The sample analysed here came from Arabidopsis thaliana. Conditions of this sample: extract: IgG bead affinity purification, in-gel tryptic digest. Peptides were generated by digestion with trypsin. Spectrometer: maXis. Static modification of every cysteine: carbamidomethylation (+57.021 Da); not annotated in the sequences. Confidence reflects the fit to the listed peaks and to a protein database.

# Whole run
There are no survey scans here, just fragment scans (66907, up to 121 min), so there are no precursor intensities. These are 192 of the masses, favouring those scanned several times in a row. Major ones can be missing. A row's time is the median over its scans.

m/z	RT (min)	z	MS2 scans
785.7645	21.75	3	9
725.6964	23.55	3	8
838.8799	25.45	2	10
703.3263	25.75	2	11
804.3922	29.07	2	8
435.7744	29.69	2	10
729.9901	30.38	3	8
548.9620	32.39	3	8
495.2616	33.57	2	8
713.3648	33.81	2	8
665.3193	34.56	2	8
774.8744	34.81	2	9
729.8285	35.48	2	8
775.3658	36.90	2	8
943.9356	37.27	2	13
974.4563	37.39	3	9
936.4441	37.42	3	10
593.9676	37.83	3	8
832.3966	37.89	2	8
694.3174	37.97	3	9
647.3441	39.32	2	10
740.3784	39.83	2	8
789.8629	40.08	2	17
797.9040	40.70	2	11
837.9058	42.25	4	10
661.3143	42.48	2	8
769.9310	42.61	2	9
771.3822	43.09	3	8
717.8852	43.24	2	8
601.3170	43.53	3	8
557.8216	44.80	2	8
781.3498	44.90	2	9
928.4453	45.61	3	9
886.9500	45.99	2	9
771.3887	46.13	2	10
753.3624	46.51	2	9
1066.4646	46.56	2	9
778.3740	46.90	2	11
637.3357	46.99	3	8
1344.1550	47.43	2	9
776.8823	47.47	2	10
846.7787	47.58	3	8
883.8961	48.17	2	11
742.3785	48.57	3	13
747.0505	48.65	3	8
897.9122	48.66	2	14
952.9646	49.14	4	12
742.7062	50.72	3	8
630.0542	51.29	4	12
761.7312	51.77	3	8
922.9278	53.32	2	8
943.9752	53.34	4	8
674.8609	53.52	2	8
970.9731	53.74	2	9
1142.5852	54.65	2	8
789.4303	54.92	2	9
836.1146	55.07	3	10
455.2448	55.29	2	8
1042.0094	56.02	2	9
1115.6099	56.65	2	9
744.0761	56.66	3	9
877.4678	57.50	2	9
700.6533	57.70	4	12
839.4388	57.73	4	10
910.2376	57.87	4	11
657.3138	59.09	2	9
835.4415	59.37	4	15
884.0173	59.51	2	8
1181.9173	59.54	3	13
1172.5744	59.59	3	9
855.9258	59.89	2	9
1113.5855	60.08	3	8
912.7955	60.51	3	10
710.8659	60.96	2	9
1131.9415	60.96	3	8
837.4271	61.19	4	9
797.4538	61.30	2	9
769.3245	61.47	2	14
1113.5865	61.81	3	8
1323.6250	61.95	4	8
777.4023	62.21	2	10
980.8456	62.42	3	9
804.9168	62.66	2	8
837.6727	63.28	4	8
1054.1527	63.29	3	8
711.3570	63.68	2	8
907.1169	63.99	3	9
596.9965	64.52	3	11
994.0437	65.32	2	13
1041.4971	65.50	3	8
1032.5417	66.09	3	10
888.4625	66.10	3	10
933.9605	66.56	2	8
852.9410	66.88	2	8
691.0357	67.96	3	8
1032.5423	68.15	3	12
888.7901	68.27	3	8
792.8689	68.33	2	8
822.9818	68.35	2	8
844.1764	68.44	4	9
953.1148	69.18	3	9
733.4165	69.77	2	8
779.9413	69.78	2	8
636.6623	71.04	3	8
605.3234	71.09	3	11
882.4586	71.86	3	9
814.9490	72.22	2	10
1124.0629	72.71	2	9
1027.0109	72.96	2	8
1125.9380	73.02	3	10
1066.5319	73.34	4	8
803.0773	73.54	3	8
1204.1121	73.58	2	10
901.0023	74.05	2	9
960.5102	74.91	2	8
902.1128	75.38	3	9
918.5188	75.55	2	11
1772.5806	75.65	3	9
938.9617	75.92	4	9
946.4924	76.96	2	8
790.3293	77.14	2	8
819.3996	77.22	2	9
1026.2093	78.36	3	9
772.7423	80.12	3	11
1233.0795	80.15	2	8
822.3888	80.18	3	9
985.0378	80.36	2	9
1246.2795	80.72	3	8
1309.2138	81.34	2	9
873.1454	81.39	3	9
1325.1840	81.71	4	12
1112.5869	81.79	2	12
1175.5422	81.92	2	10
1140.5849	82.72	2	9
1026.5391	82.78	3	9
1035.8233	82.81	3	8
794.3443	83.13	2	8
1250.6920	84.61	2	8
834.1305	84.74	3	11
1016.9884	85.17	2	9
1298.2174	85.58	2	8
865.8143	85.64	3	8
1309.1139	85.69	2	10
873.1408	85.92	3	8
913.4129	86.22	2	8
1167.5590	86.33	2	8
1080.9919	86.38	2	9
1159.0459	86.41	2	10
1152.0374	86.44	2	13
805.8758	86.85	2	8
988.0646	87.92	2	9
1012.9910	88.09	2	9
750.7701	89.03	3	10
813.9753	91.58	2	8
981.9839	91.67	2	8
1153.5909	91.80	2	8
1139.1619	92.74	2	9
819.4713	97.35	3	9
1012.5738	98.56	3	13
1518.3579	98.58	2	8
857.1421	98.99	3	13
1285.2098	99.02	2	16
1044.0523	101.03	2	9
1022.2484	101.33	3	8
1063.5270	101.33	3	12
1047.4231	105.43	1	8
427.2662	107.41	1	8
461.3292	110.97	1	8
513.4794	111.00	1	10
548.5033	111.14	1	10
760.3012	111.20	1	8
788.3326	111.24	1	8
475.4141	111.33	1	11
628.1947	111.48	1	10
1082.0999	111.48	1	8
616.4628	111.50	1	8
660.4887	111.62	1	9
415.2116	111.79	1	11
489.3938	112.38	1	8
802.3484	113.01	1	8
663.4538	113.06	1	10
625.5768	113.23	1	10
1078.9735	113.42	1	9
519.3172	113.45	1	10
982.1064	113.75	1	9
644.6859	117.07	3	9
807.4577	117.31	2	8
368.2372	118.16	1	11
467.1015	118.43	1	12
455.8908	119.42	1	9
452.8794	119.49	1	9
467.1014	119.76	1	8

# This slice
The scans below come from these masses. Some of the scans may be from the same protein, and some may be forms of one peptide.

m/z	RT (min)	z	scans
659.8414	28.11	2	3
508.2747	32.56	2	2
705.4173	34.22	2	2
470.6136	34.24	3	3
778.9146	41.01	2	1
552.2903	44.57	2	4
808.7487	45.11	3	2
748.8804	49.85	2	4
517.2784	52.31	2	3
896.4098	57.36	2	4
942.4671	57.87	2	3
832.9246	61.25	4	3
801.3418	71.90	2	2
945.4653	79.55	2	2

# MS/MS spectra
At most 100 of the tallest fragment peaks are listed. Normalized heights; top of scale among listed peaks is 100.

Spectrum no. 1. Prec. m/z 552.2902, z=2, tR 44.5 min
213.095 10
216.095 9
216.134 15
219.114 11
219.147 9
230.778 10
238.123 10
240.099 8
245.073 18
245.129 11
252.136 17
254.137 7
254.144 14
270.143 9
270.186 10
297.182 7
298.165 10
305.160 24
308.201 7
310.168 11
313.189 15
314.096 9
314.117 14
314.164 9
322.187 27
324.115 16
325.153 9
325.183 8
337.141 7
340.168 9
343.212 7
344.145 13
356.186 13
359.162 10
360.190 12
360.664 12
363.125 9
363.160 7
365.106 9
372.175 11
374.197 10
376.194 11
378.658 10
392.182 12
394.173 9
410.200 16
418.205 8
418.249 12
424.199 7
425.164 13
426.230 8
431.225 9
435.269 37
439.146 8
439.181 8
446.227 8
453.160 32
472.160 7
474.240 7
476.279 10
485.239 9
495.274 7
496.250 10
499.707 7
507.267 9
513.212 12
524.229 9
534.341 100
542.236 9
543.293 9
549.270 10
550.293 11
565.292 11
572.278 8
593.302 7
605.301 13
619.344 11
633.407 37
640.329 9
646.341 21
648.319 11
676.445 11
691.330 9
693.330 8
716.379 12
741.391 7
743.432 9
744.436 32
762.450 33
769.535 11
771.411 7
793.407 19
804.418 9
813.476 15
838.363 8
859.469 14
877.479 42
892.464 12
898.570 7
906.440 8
Fragment assignments: 322.19 (y2 +FR) | 435.27 (y3 +I) | 534.34 (y4 +V) | 633.41 (y5 +V) | 762.45 (y6 +E) | 877.48 (y7 +D) | 305.16 (y2-NH3) | 418.25 (y3-NH3) | 744.44 (y6-H2O) | 859.47 (y7-H2O) | 324.12 (b3-H2O) | 453.16 (b4-H2O) | 344.15 (int. DEV)
Proposed peptide: EPDEVVIFR
Confidence in the match: 99%

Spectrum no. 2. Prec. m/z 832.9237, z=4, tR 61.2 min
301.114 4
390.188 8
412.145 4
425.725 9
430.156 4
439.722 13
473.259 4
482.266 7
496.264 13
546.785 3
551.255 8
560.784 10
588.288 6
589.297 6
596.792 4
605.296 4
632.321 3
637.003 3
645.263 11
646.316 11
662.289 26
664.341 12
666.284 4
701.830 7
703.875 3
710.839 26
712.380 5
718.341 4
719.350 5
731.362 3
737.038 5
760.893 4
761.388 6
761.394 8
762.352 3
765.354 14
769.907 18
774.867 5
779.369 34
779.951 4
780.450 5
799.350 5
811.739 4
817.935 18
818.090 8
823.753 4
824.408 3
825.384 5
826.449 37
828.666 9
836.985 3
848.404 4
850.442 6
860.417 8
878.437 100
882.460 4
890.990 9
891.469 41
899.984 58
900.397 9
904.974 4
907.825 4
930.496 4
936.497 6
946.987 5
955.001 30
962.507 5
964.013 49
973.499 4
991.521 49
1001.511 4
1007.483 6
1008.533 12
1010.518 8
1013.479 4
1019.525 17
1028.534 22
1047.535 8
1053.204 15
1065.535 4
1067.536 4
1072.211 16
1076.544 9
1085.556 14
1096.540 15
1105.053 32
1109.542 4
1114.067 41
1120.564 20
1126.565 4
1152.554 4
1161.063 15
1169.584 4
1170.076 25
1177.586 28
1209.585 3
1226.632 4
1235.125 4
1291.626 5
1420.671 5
Fragment assignments: no assignments
Proposed peptide: none found

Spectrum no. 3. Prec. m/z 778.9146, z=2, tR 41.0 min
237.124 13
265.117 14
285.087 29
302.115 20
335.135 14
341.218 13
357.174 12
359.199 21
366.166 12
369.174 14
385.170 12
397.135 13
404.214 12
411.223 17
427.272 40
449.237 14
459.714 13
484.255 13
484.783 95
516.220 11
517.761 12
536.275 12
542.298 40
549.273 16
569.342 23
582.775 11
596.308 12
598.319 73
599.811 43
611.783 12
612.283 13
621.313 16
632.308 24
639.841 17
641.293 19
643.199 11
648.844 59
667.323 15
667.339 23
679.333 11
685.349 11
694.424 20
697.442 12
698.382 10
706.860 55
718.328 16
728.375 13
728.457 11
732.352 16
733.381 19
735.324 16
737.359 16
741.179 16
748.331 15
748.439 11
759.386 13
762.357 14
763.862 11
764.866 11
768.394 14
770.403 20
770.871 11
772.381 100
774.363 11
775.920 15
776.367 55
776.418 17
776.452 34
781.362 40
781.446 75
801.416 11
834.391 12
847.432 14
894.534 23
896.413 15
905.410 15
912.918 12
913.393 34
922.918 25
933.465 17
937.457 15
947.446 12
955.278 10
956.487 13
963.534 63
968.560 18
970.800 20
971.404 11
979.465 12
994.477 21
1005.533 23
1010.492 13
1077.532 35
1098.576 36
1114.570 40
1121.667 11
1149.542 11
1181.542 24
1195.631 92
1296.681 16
Fragment assignments: 694.42 (y6) | 781.45 (y7 +S) | 894.53 (y8 +L) | 1121.67 (y10 +NI) | 776.37 (b6) | 770.40 (precursor-NH3²⁺)
Proposed peptide: FCQNILSPLTHVK
Confidence in the match: 90%

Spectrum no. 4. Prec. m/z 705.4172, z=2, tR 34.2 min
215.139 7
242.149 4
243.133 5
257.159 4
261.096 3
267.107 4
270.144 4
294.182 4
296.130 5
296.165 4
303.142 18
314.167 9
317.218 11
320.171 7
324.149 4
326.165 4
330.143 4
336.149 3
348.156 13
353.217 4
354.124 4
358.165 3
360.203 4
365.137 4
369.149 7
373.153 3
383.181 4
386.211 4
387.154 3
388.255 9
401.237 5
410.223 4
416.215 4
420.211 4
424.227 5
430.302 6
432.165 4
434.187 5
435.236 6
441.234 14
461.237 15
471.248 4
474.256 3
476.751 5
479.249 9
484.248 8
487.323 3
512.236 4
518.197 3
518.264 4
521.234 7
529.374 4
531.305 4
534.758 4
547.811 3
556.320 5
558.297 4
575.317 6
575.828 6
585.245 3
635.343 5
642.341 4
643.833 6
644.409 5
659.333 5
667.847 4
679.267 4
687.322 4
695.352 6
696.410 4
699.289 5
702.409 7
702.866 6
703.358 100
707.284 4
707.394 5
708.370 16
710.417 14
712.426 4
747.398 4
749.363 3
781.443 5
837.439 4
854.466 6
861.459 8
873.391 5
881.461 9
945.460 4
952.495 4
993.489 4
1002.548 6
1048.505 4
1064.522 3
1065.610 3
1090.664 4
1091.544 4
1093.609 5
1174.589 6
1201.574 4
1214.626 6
Fragment assignments: 317.22 (y3 +GLK) | 430.30 (y4 +L) | 529.37 (y5 +V) | 644.41 (y6 +D) | 781.44 (y7 +H) | 1090.66 (y10 +PLV) | 320.17 (b2 +YR) | 881.46 (b7) | 441.23 (b7²⁺) | 1093.61 (b9 +VL) | 575.83 (b10²⁺ +G) | 303.14 (b2-NH3) | 696.41 (precursor-H2O²⁺)
Proposed peptide: YRPLVHDVLGLK
Confidence in the match: 99%

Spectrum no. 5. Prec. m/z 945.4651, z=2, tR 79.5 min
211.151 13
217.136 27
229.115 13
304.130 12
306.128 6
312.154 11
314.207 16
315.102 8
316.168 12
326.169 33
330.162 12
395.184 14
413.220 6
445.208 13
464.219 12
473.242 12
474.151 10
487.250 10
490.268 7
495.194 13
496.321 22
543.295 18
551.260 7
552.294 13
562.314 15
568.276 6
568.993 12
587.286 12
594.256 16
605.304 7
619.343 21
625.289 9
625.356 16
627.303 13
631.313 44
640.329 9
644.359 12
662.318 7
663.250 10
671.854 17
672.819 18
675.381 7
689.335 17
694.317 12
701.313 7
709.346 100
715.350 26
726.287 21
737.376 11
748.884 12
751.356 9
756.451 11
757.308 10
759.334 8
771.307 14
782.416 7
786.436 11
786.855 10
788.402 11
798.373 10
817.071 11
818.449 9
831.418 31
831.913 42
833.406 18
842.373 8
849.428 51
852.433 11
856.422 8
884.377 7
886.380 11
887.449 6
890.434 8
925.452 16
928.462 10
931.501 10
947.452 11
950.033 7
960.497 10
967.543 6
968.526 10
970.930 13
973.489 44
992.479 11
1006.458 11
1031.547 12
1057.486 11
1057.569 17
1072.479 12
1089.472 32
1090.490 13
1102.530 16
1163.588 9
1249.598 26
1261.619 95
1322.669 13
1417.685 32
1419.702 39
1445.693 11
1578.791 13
Fragment assignments: 973.49 (y8) | 487.25 (y8²⁺) | 1102.53 (y9 +E) | 1249.60 (y10 +F) | 1417.69 (y12 +PA) | 709.35 (y12²⁺) | 831.42 (y14²⁺ +PF) | 229.12 (b2 +DL) | 326.17 (b3 +P) | 473.24 (b4 +F) | 788.40 (b7 +PAF) | 316.17 (int. FPA) | 413.22 (int. PFPA) | 445.21 (int. PAFE) | 831.91 (y14²⁺ M+1)
Proposed peptide: DLPFPAFEPFPAWEAR
Confidence in the match: 90%

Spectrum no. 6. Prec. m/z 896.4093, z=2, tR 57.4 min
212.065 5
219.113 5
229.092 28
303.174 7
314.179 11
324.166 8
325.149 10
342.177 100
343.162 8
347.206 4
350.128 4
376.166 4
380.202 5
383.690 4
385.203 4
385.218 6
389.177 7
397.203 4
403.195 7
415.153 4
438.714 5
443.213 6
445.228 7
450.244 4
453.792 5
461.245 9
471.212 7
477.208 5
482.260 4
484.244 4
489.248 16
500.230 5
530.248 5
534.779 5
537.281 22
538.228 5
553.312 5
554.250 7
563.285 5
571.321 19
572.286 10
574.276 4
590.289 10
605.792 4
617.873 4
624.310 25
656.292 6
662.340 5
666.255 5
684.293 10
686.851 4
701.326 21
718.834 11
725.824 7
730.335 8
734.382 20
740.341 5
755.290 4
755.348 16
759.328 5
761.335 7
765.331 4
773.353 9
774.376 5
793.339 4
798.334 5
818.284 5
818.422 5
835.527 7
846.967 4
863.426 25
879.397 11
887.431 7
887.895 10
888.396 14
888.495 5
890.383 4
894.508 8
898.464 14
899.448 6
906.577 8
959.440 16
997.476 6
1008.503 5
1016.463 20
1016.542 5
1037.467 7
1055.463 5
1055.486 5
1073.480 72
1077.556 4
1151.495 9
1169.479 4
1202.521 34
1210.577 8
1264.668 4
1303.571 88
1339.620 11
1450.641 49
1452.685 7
Fragment assignments: 303.17 (y2 +QR) | 450.24 (y3 +F) | 537.28 (y4 +S) | 624.31 (y5 +S) | 755.35 (y6 +M) | 959.44 (y8 +GF) | 1016.46 (y9 +G) | 1073.48 (y10 +G) | 1202.52 (y11 +E) | 1303.57 (y12 +T) | 1450.64 (y13 +F) | 725.82 (y13²⁺) | 229.09 (b2 +NN) | 342.18 (b3 +L) | 489.25 (b4 +F) | 590.29 (b5 +T) | 1037.47 (b10) | 471.21 (y8-H2O²⁺) | 1055.46 (y10-H2O) | 773.35 (y14-H2O²⁺) | 212.07 (b2-NH3) | 324.17 (b3-H2O) | 325.15 (b3-NH3) | 572.29 (b5-H2O) | 701.33 (b6-H2O) | 759.33 (b7-NH3) | 1151.50 (b11-NH3) | 314.18 (a3) | 887.90 (precursor-NH3²⁺) | 888.40 (precursor-NH3²⁺ M+1)
Proposed peptide: NNLFTEGGGFMSSFQR
Confidence in the match: 99%

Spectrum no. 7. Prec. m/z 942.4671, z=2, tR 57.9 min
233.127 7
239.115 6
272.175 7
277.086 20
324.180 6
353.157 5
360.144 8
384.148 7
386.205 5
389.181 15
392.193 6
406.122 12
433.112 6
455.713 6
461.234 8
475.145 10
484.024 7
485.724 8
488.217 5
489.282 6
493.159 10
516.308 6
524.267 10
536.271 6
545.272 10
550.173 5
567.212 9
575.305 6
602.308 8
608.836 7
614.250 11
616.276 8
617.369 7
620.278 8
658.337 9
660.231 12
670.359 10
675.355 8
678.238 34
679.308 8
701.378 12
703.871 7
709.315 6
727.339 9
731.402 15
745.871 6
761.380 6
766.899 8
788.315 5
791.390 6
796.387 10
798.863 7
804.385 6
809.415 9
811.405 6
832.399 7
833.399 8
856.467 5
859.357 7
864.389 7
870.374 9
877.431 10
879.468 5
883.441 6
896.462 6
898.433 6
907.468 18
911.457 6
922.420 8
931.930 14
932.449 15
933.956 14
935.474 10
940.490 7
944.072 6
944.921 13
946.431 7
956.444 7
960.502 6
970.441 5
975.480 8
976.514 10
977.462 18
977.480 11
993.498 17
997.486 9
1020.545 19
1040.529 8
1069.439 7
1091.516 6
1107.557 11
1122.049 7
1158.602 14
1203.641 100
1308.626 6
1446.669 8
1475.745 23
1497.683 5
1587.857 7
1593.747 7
Fragment assignments: 272.18 (y2 +PR) | 907.47 (y8) | 1020.55 (y9 +L) | 727.34 (b6) | 864.39 (b7 +H) | 977.48 (b8 +L) | 1091.52 (b9 +N) | 833.40 (y14-H2O²⁺) | 709.32 (b6-H2O) | 933.96 (precursor-NH3²⁺)
Proposed peptide: SLYDTFHLNFSSSIPR
Confidence in the match: 90%

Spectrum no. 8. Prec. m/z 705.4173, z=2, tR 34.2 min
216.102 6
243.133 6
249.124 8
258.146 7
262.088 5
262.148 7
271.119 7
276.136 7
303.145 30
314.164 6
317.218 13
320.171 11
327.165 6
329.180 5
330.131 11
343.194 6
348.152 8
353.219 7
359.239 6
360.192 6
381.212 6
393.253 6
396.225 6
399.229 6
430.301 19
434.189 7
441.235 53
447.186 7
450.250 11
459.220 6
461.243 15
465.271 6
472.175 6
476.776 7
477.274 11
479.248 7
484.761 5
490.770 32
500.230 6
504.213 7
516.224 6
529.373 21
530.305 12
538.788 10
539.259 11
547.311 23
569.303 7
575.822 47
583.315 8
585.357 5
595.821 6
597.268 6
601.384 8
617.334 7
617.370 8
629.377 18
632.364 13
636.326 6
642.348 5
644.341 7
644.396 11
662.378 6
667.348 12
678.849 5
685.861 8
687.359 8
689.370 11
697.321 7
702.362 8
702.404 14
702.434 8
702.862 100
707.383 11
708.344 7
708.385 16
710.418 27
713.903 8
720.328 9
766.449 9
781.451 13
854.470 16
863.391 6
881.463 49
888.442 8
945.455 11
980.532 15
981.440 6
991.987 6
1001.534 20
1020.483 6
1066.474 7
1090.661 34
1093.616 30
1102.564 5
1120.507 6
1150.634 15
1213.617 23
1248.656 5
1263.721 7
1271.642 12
The same precursor as scan 4 and at about the same time. Recurring here: that scan's b9, b10²⁺, y3, y4, y5, y6, y7 and y10.
Fragment assignments: 317.22 (y3 +GLK) | 430.30 (y4 +L) | 529.37 (y5 +V) | 644.40 (y6 +D) | 781.45 (y7 +H) | 1090.66 (y10 +PLV) | 320.17 (b2 +YR) | 530.31 (b4 +PL) | 629.38 (b5 +V) | 881.46 (b7 +HD) | 441.24 (b7²⁺) | 980.53 (b8 +V) | 490.77 (b8²⁺) | 1093.62 (b9 +L) | 547.31 (b9²⁺) | 1150.63 (b10 +G) | 575.82 (b10²⁺) | 1263.72 (b11 +L) | 632.36 (b11²⁺) | 303.15 (b2-NH3) | 601.38 (a5)
Proposed peptide: YRPLVHDVLGLK
Confidence in the match: 99%

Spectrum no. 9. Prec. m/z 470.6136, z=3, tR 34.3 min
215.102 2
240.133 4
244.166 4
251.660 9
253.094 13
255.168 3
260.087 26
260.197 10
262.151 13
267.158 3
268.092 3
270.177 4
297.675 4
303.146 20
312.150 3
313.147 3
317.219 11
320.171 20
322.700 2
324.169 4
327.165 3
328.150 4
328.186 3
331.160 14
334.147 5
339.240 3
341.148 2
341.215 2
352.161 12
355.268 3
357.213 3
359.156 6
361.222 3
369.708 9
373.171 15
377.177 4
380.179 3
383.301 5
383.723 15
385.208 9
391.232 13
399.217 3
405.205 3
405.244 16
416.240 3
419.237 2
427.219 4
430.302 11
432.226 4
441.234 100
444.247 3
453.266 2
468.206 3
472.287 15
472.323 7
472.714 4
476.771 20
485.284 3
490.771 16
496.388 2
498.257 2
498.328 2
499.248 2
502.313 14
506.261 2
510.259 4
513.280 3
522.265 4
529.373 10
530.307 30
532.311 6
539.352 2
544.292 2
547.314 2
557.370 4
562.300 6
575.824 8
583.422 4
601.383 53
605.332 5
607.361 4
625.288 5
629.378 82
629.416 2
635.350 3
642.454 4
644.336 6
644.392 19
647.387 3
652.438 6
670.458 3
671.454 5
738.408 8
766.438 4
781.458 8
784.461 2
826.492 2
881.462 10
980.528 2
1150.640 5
The same neutral mass as scan 4, in a different charge state and at about the same time. Recurring here: scan 4's b2, b7, b7²⁺, b10²⁺, y3, y4, y5 and y7.
Fragment assignments: 260.20 (y2 +LK) | 317.22 (y3 +G) | 430.30 (y4 +L) | 529.37 (y5 +V) | 644.39 (y6 +D) | 322.70 (y6²⁺) | 781.46 (y7 +H) | 391.23 (y7²⁺) | 320.17 (b2 +YR) | 530.31 (b4 +PL) | 629.38 (b5 +V) | 766.44 (b6 +H) | 383.72 (b6²⁺) | 881.46 (b7 +D) | 441.23 (b7²⁺) | 980.53 (b8 +V) | 490.77 (b8²⁺) | 547.31 (b9²⁺ +L) | 1150.64 (b10 +G) | 575.82 (b10²⁺) | 303.15 (b2-NH3) | 399.22 (b3-H2O) | 513.28 (b4-NH3) | 432.23 (b7-H2O²⁺) | 502.31 (a4) | 601.38 (a5) | 215.10 (int. DV) | 253.09 (int. HD) | 328.19 (int. DVL) | 352.16 (int. VHD) | 385.21 (int. DVLG) | 562.30 (int. PLVHD)
Proposed peptide: YRPLVHDVLGLK
Confidence in the match: 99%

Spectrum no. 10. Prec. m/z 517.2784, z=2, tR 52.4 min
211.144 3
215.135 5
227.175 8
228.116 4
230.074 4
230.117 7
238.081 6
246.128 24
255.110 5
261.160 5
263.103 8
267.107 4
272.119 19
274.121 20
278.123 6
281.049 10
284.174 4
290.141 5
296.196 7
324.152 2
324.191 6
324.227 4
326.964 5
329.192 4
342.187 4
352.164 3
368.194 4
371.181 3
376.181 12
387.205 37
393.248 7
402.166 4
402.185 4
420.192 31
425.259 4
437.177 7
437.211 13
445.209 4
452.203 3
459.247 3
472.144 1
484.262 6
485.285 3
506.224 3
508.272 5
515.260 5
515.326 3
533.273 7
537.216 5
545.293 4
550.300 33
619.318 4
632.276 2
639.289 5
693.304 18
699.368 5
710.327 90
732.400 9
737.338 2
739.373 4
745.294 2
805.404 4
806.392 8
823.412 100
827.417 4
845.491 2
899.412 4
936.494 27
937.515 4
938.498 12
Fragment assignments: 290.14 (y2 +DR) | 437.21 (y3 +F) | 550.30 (y4 +I) | 710.33 (y5 +C) | 823.41 (y6 +L) | 936.49 (y7 +L) | 211.14 (b2 +PL) | 324.23 (b3 +L) | 484.26 (b4 +C) | 420.19 (y3-NH3) | 533.27 (y4-NH3) | 693.30 (y5-NH3) | 805.40 (y6-H2O) | 806.39 (y6-NH3) | 508.27 (precursor-H2O²⁺) | 227.18 (int. LL) | 246.13 (int. LC-CO) | 261.16 (int. IF) | 263.10 (int. FD) | 274.12 (int. LC) | 387.21 (int. LLC)
Proposed peptide: PLLCIFDR
Confidence in the match: 99%

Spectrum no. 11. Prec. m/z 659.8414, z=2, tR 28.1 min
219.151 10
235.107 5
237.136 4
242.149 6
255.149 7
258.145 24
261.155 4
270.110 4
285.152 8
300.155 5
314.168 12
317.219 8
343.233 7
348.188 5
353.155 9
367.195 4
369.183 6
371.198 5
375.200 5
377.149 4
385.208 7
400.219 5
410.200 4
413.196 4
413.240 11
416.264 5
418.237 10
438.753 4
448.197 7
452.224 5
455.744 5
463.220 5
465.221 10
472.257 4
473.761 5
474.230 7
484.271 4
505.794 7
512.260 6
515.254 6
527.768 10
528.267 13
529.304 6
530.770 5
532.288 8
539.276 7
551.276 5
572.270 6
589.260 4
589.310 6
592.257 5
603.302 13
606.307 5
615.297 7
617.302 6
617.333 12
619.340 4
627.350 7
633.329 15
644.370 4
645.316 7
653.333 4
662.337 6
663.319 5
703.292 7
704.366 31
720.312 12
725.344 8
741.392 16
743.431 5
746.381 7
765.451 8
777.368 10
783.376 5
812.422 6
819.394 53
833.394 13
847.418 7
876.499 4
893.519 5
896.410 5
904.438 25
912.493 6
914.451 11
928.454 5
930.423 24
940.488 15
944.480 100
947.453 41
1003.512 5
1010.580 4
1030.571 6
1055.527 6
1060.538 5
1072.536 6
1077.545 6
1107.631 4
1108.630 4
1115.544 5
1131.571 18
Fragment assignments: 416.26 (y3 +LQR) | 617.33 (y5 +SN) | 746.38 (y6 +E) | 847.42 (y7 +T) | 944.48 (y8 +P) | 1072.54 (y9 +Q) | 375.20 (b3 +FVQ) | 472.26 (b4 +P) | 1055.53 (y9-NH3) | 527.77 (y9-H2O²⁺) | 528.27 (y9-NH3²⁺) | 219.15 (a2)
Proposed peptide: FVQPTESNLQR
Confidence in the match: 99%

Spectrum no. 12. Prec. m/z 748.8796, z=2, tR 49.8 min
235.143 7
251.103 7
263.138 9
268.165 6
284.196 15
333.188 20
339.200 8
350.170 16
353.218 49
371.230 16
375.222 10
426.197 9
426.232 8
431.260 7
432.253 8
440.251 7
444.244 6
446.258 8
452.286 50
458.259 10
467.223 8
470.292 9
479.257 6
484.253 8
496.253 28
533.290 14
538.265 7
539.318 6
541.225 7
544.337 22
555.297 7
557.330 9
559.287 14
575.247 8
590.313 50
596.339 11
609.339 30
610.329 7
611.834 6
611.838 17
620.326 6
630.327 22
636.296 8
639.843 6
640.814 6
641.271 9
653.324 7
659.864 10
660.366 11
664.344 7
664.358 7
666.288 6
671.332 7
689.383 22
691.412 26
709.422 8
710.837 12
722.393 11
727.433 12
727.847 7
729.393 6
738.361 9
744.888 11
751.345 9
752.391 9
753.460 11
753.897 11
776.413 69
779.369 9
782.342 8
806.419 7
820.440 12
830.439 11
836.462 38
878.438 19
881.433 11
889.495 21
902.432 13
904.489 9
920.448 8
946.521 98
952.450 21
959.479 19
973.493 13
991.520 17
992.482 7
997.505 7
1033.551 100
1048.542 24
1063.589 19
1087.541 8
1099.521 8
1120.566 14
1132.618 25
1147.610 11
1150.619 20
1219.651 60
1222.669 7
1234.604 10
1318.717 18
Fragment assignments: 559.29 (y4) | 630.33 (y5 +A) | 729.39 (y6 +V) | 830.44 (y7 +T) | 959.48 (y8 +E) | 1087.54 (y9 +Q) | 1234.60 (y10 +F) | 263.14 (b2 +YV) | 538.27 (b4 +FQ) | 920.45 (b8-H2O) | 235.14 (a2)
Proposed peptide: YVFQETVAPWEK
Confidence in the match: 90%

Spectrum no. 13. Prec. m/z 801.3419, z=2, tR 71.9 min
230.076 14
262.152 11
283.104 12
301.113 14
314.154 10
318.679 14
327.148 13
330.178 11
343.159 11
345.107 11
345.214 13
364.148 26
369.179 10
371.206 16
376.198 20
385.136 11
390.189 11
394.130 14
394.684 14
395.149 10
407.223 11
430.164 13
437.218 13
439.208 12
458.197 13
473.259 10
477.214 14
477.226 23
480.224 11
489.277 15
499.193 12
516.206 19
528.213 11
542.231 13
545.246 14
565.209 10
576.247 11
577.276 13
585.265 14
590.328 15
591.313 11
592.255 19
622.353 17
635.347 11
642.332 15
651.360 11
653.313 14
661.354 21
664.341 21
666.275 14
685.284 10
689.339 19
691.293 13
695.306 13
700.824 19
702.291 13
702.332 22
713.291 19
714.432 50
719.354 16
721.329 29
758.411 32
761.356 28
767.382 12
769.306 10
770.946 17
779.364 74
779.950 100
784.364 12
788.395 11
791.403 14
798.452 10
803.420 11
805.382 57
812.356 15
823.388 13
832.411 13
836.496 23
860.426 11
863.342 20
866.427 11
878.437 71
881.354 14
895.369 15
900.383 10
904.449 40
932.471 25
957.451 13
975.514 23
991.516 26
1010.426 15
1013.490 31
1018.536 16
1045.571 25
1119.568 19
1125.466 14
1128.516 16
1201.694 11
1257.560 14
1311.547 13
Fragment assignments: 477.21 (y4) | 721.33 (y6 +PF) | 1010.43 (y9 +SSD) | 364.15 (b3 +SFE) | 477.23 (b4 +L) | 592.26 (b5 +D) | 881.35 (b8 +SSD) | 1125.47 (b10 +PF) | 1311.55 (b11 +W) | 863.34 (b8-H2O)
Proposed peptide: SFELDSSDPFWSAN
Confidence in the match: 60%

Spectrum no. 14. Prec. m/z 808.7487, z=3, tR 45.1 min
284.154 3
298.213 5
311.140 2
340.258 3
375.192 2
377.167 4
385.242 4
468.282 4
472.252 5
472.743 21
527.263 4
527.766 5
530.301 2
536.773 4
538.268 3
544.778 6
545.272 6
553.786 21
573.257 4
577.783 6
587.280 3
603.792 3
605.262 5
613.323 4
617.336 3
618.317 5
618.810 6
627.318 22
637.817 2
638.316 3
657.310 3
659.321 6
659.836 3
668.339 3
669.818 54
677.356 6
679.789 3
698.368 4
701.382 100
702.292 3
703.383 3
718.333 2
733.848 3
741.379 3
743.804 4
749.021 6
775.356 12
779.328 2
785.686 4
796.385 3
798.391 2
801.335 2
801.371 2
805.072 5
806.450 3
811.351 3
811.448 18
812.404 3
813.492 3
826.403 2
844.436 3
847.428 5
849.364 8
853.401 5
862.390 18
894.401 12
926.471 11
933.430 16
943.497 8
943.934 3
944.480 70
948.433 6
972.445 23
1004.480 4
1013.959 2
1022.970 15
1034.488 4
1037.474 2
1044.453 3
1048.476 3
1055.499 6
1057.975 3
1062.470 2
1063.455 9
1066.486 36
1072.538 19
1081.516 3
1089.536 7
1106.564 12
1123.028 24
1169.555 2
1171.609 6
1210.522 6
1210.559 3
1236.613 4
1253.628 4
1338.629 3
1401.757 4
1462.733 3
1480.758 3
Against scan 11, this peptide measures about 1105.56 Da heavier. Shared peaks include that scan's y5, y7, y8 and y9. Moved by the same mass: scan 11's b3 to 1480.76 (b13 here).
Fragment assignments: 530.30 (y4) | 617.34 (y5 +S) | 847.43 (y7 +TE) | 944.48 (y8 +P) | 472.74 (y8²⁺) | 1072.54 (y9 +Q) | 536.77 (y9²⁺) | 1171.61 (y10 +V) | 659.84 (y11²⁺ +F) | 741.38 (y12²⁺ +Y) | 844.44 (b8) | 943.50 (b9 +V) | 472.25 (b9²⁺) | 1106.56 (b10 +Y) | 553.79 (b10²⁺) | 1253.63 (b11 +F) | 627.32 (b11²⁺) | 1480.76 (b13 +VQ) | 527.77 (y9-H2O²⁺) | 659.32 (b6-NH3) | 926.47 (b9-NH3) | 1089.54 (b10-NH3) | 544.78 (b10-H2O²⁺) | 545.27 (b10-NH3²⁺) | 1236.61 (b11-NH3) | 618.32 (b11-H2O²⁺) | 618.81 (b11-NH3²⁺) | 668.34 (b12-NH3²⁺) | 538.27 (int. YFVQ)
Proposed peptide: QPVHDVPAVYFVQPTESNLQR
Confidence in the match: 90%

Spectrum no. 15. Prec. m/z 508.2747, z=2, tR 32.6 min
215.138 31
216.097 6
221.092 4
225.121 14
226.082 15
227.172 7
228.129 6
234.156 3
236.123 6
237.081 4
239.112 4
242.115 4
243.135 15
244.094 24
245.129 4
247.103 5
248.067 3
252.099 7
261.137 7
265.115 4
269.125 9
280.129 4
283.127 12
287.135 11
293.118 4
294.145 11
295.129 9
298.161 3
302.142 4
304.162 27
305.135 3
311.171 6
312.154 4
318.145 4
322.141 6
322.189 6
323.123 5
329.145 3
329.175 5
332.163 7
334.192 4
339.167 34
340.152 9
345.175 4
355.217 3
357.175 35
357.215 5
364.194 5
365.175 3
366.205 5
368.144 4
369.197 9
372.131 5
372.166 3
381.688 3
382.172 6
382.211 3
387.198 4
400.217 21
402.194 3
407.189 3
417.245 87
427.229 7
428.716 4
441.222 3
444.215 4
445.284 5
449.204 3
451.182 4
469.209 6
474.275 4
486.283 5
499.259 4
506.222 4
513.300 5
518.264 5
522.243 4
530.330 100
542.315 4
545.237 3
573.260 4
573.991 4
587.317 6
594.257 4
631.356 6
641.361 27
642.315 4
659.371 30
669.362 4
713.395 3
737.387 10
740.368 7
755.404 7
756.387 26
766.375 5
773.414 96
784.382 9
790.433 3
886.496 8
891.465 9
Fragment assignments: 304.16 (y2 +ER) | 417.25 (y3 +I) | 530.33 (y4 +I) | 659.37 (y5 +E) | 773.41 (y6 +N) | 886.50 (y7 +I) | 243.14 (b2 +EI) | 357.18 (b3 +N) | 287.14 (y2-NH3) | 400.22 (y3-NH3) | 513.30 (y4-NH3) | 641.36 (y5-H2O) | 755.40 (y6-H2O) | 756.39 (y6-NH3) | 225.12 (b2-H2O) | 339.17 (b3-H2O) | 340.15 (b3-NH3) | 215.14 (a2) | 216.10 (int. NE-CO) | 226.08 (int. NE-H2O) | 244.09 (int. NE)
Proposed peptide: EINEIIER
Confidence in the match: 99%

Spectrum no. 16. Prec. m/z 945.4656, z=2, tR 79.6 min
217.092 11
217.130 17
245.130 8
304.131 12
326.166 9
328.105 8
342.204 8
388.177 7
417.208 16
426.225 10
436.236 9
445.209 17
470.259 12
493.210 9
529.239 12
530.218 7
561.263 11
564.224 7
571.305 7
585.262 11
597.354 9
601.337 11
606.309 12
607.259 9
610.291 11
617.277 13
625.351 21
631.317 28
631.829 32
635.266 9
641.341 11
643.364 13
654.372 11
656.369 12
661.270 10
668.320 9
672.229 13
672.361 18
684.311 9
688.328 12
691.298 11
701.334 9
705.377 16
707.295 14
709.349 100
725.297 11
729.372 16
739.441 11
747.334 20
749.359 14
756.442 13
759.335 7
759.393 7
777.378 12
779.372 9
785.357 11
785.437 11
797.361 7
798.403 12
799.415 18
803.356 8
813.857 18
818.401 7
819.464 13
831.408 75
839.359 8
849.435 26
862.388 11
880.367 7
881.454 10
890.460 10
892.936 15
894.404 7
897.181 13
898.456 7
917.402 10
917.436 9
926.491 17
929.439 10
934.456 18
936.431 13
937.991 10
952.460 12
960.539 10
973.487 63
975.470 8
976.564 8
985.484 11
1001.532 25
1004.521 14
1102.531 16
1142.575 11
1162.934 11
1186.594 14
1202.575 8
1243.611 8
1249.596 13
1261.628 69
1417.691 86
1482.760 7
Same precursor as scan 5 and at about the same time. The peaks in common include scan 5's b3, y8, y9, y10, y12, y12²⁺ and y14²⁺.
Fragment assignments: 729.37 (y6) | 973.49 (y8 +PF) | 1102.53 (y9 +E) | 1249.60 (y10 +F) | 1417.69 (y12 +PA) | 709.35 (y12²⁺) | 831.41 (y14²⁺ +PF) | 326.17 (b3 +DLP) | 917.44 (b8) | 445.21 (int. PAFE)
Proposed peptide: DLPFPAFEPFPAWEAR
Confidence in the match: 90%

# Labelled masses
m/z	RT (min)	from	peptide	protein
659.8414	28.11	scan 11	FVQPTESNLQR	SLY1
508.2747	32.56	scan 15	EINEIIER	SLY1
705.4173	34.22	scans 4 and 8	YRPLVHDVLGLK	SLY1
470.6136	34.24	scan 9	YRPLVHDVLGLK	SLY1
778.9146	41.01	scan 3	FCQNILSPLTHVK	SLY1
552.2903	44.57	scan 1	EPDEVVIFR	AMPD
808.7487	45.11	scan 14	QPVHDVPAVYFVQPTESNLQR	SLY1
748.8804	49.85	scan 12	YVFQETVAPWEK	AMPD
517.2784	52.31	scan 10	PLLCIFDR	SLY1
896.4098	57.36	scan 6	NNLFTEGGGFMSSFQR	SLY1
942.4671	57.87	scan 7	SLYDTFHLNFSSSIPR	SLY1
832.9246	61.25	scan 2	unlabelled	-
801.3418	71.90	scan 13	SFELDSSDPFWSAN (uncertain)	SLY1, if the peptide is right
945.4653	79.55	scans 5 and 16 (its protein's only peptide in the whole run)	DLPFPAFEPFPAWEAR	F9F13.4 (rests on one peptide)

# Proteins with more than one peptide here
- Scans 1 and 12: 2 peptides of AMP deaminase (AMPD, O80452). These scans cover residues 261-272 and 414-422 of its 839 residues.
- Scans 3, 4, 6, 7, 8, 9, 10, 11, 14 and 15: 8 peptides of SEC1 family transport protein SLY1 (SLY1, Q9SL48). These scans cover residues 42-54, 72-92, 100-115, 172-179, 224-247 and 261-272 of its 627 residues. Scan 13 may belong here too.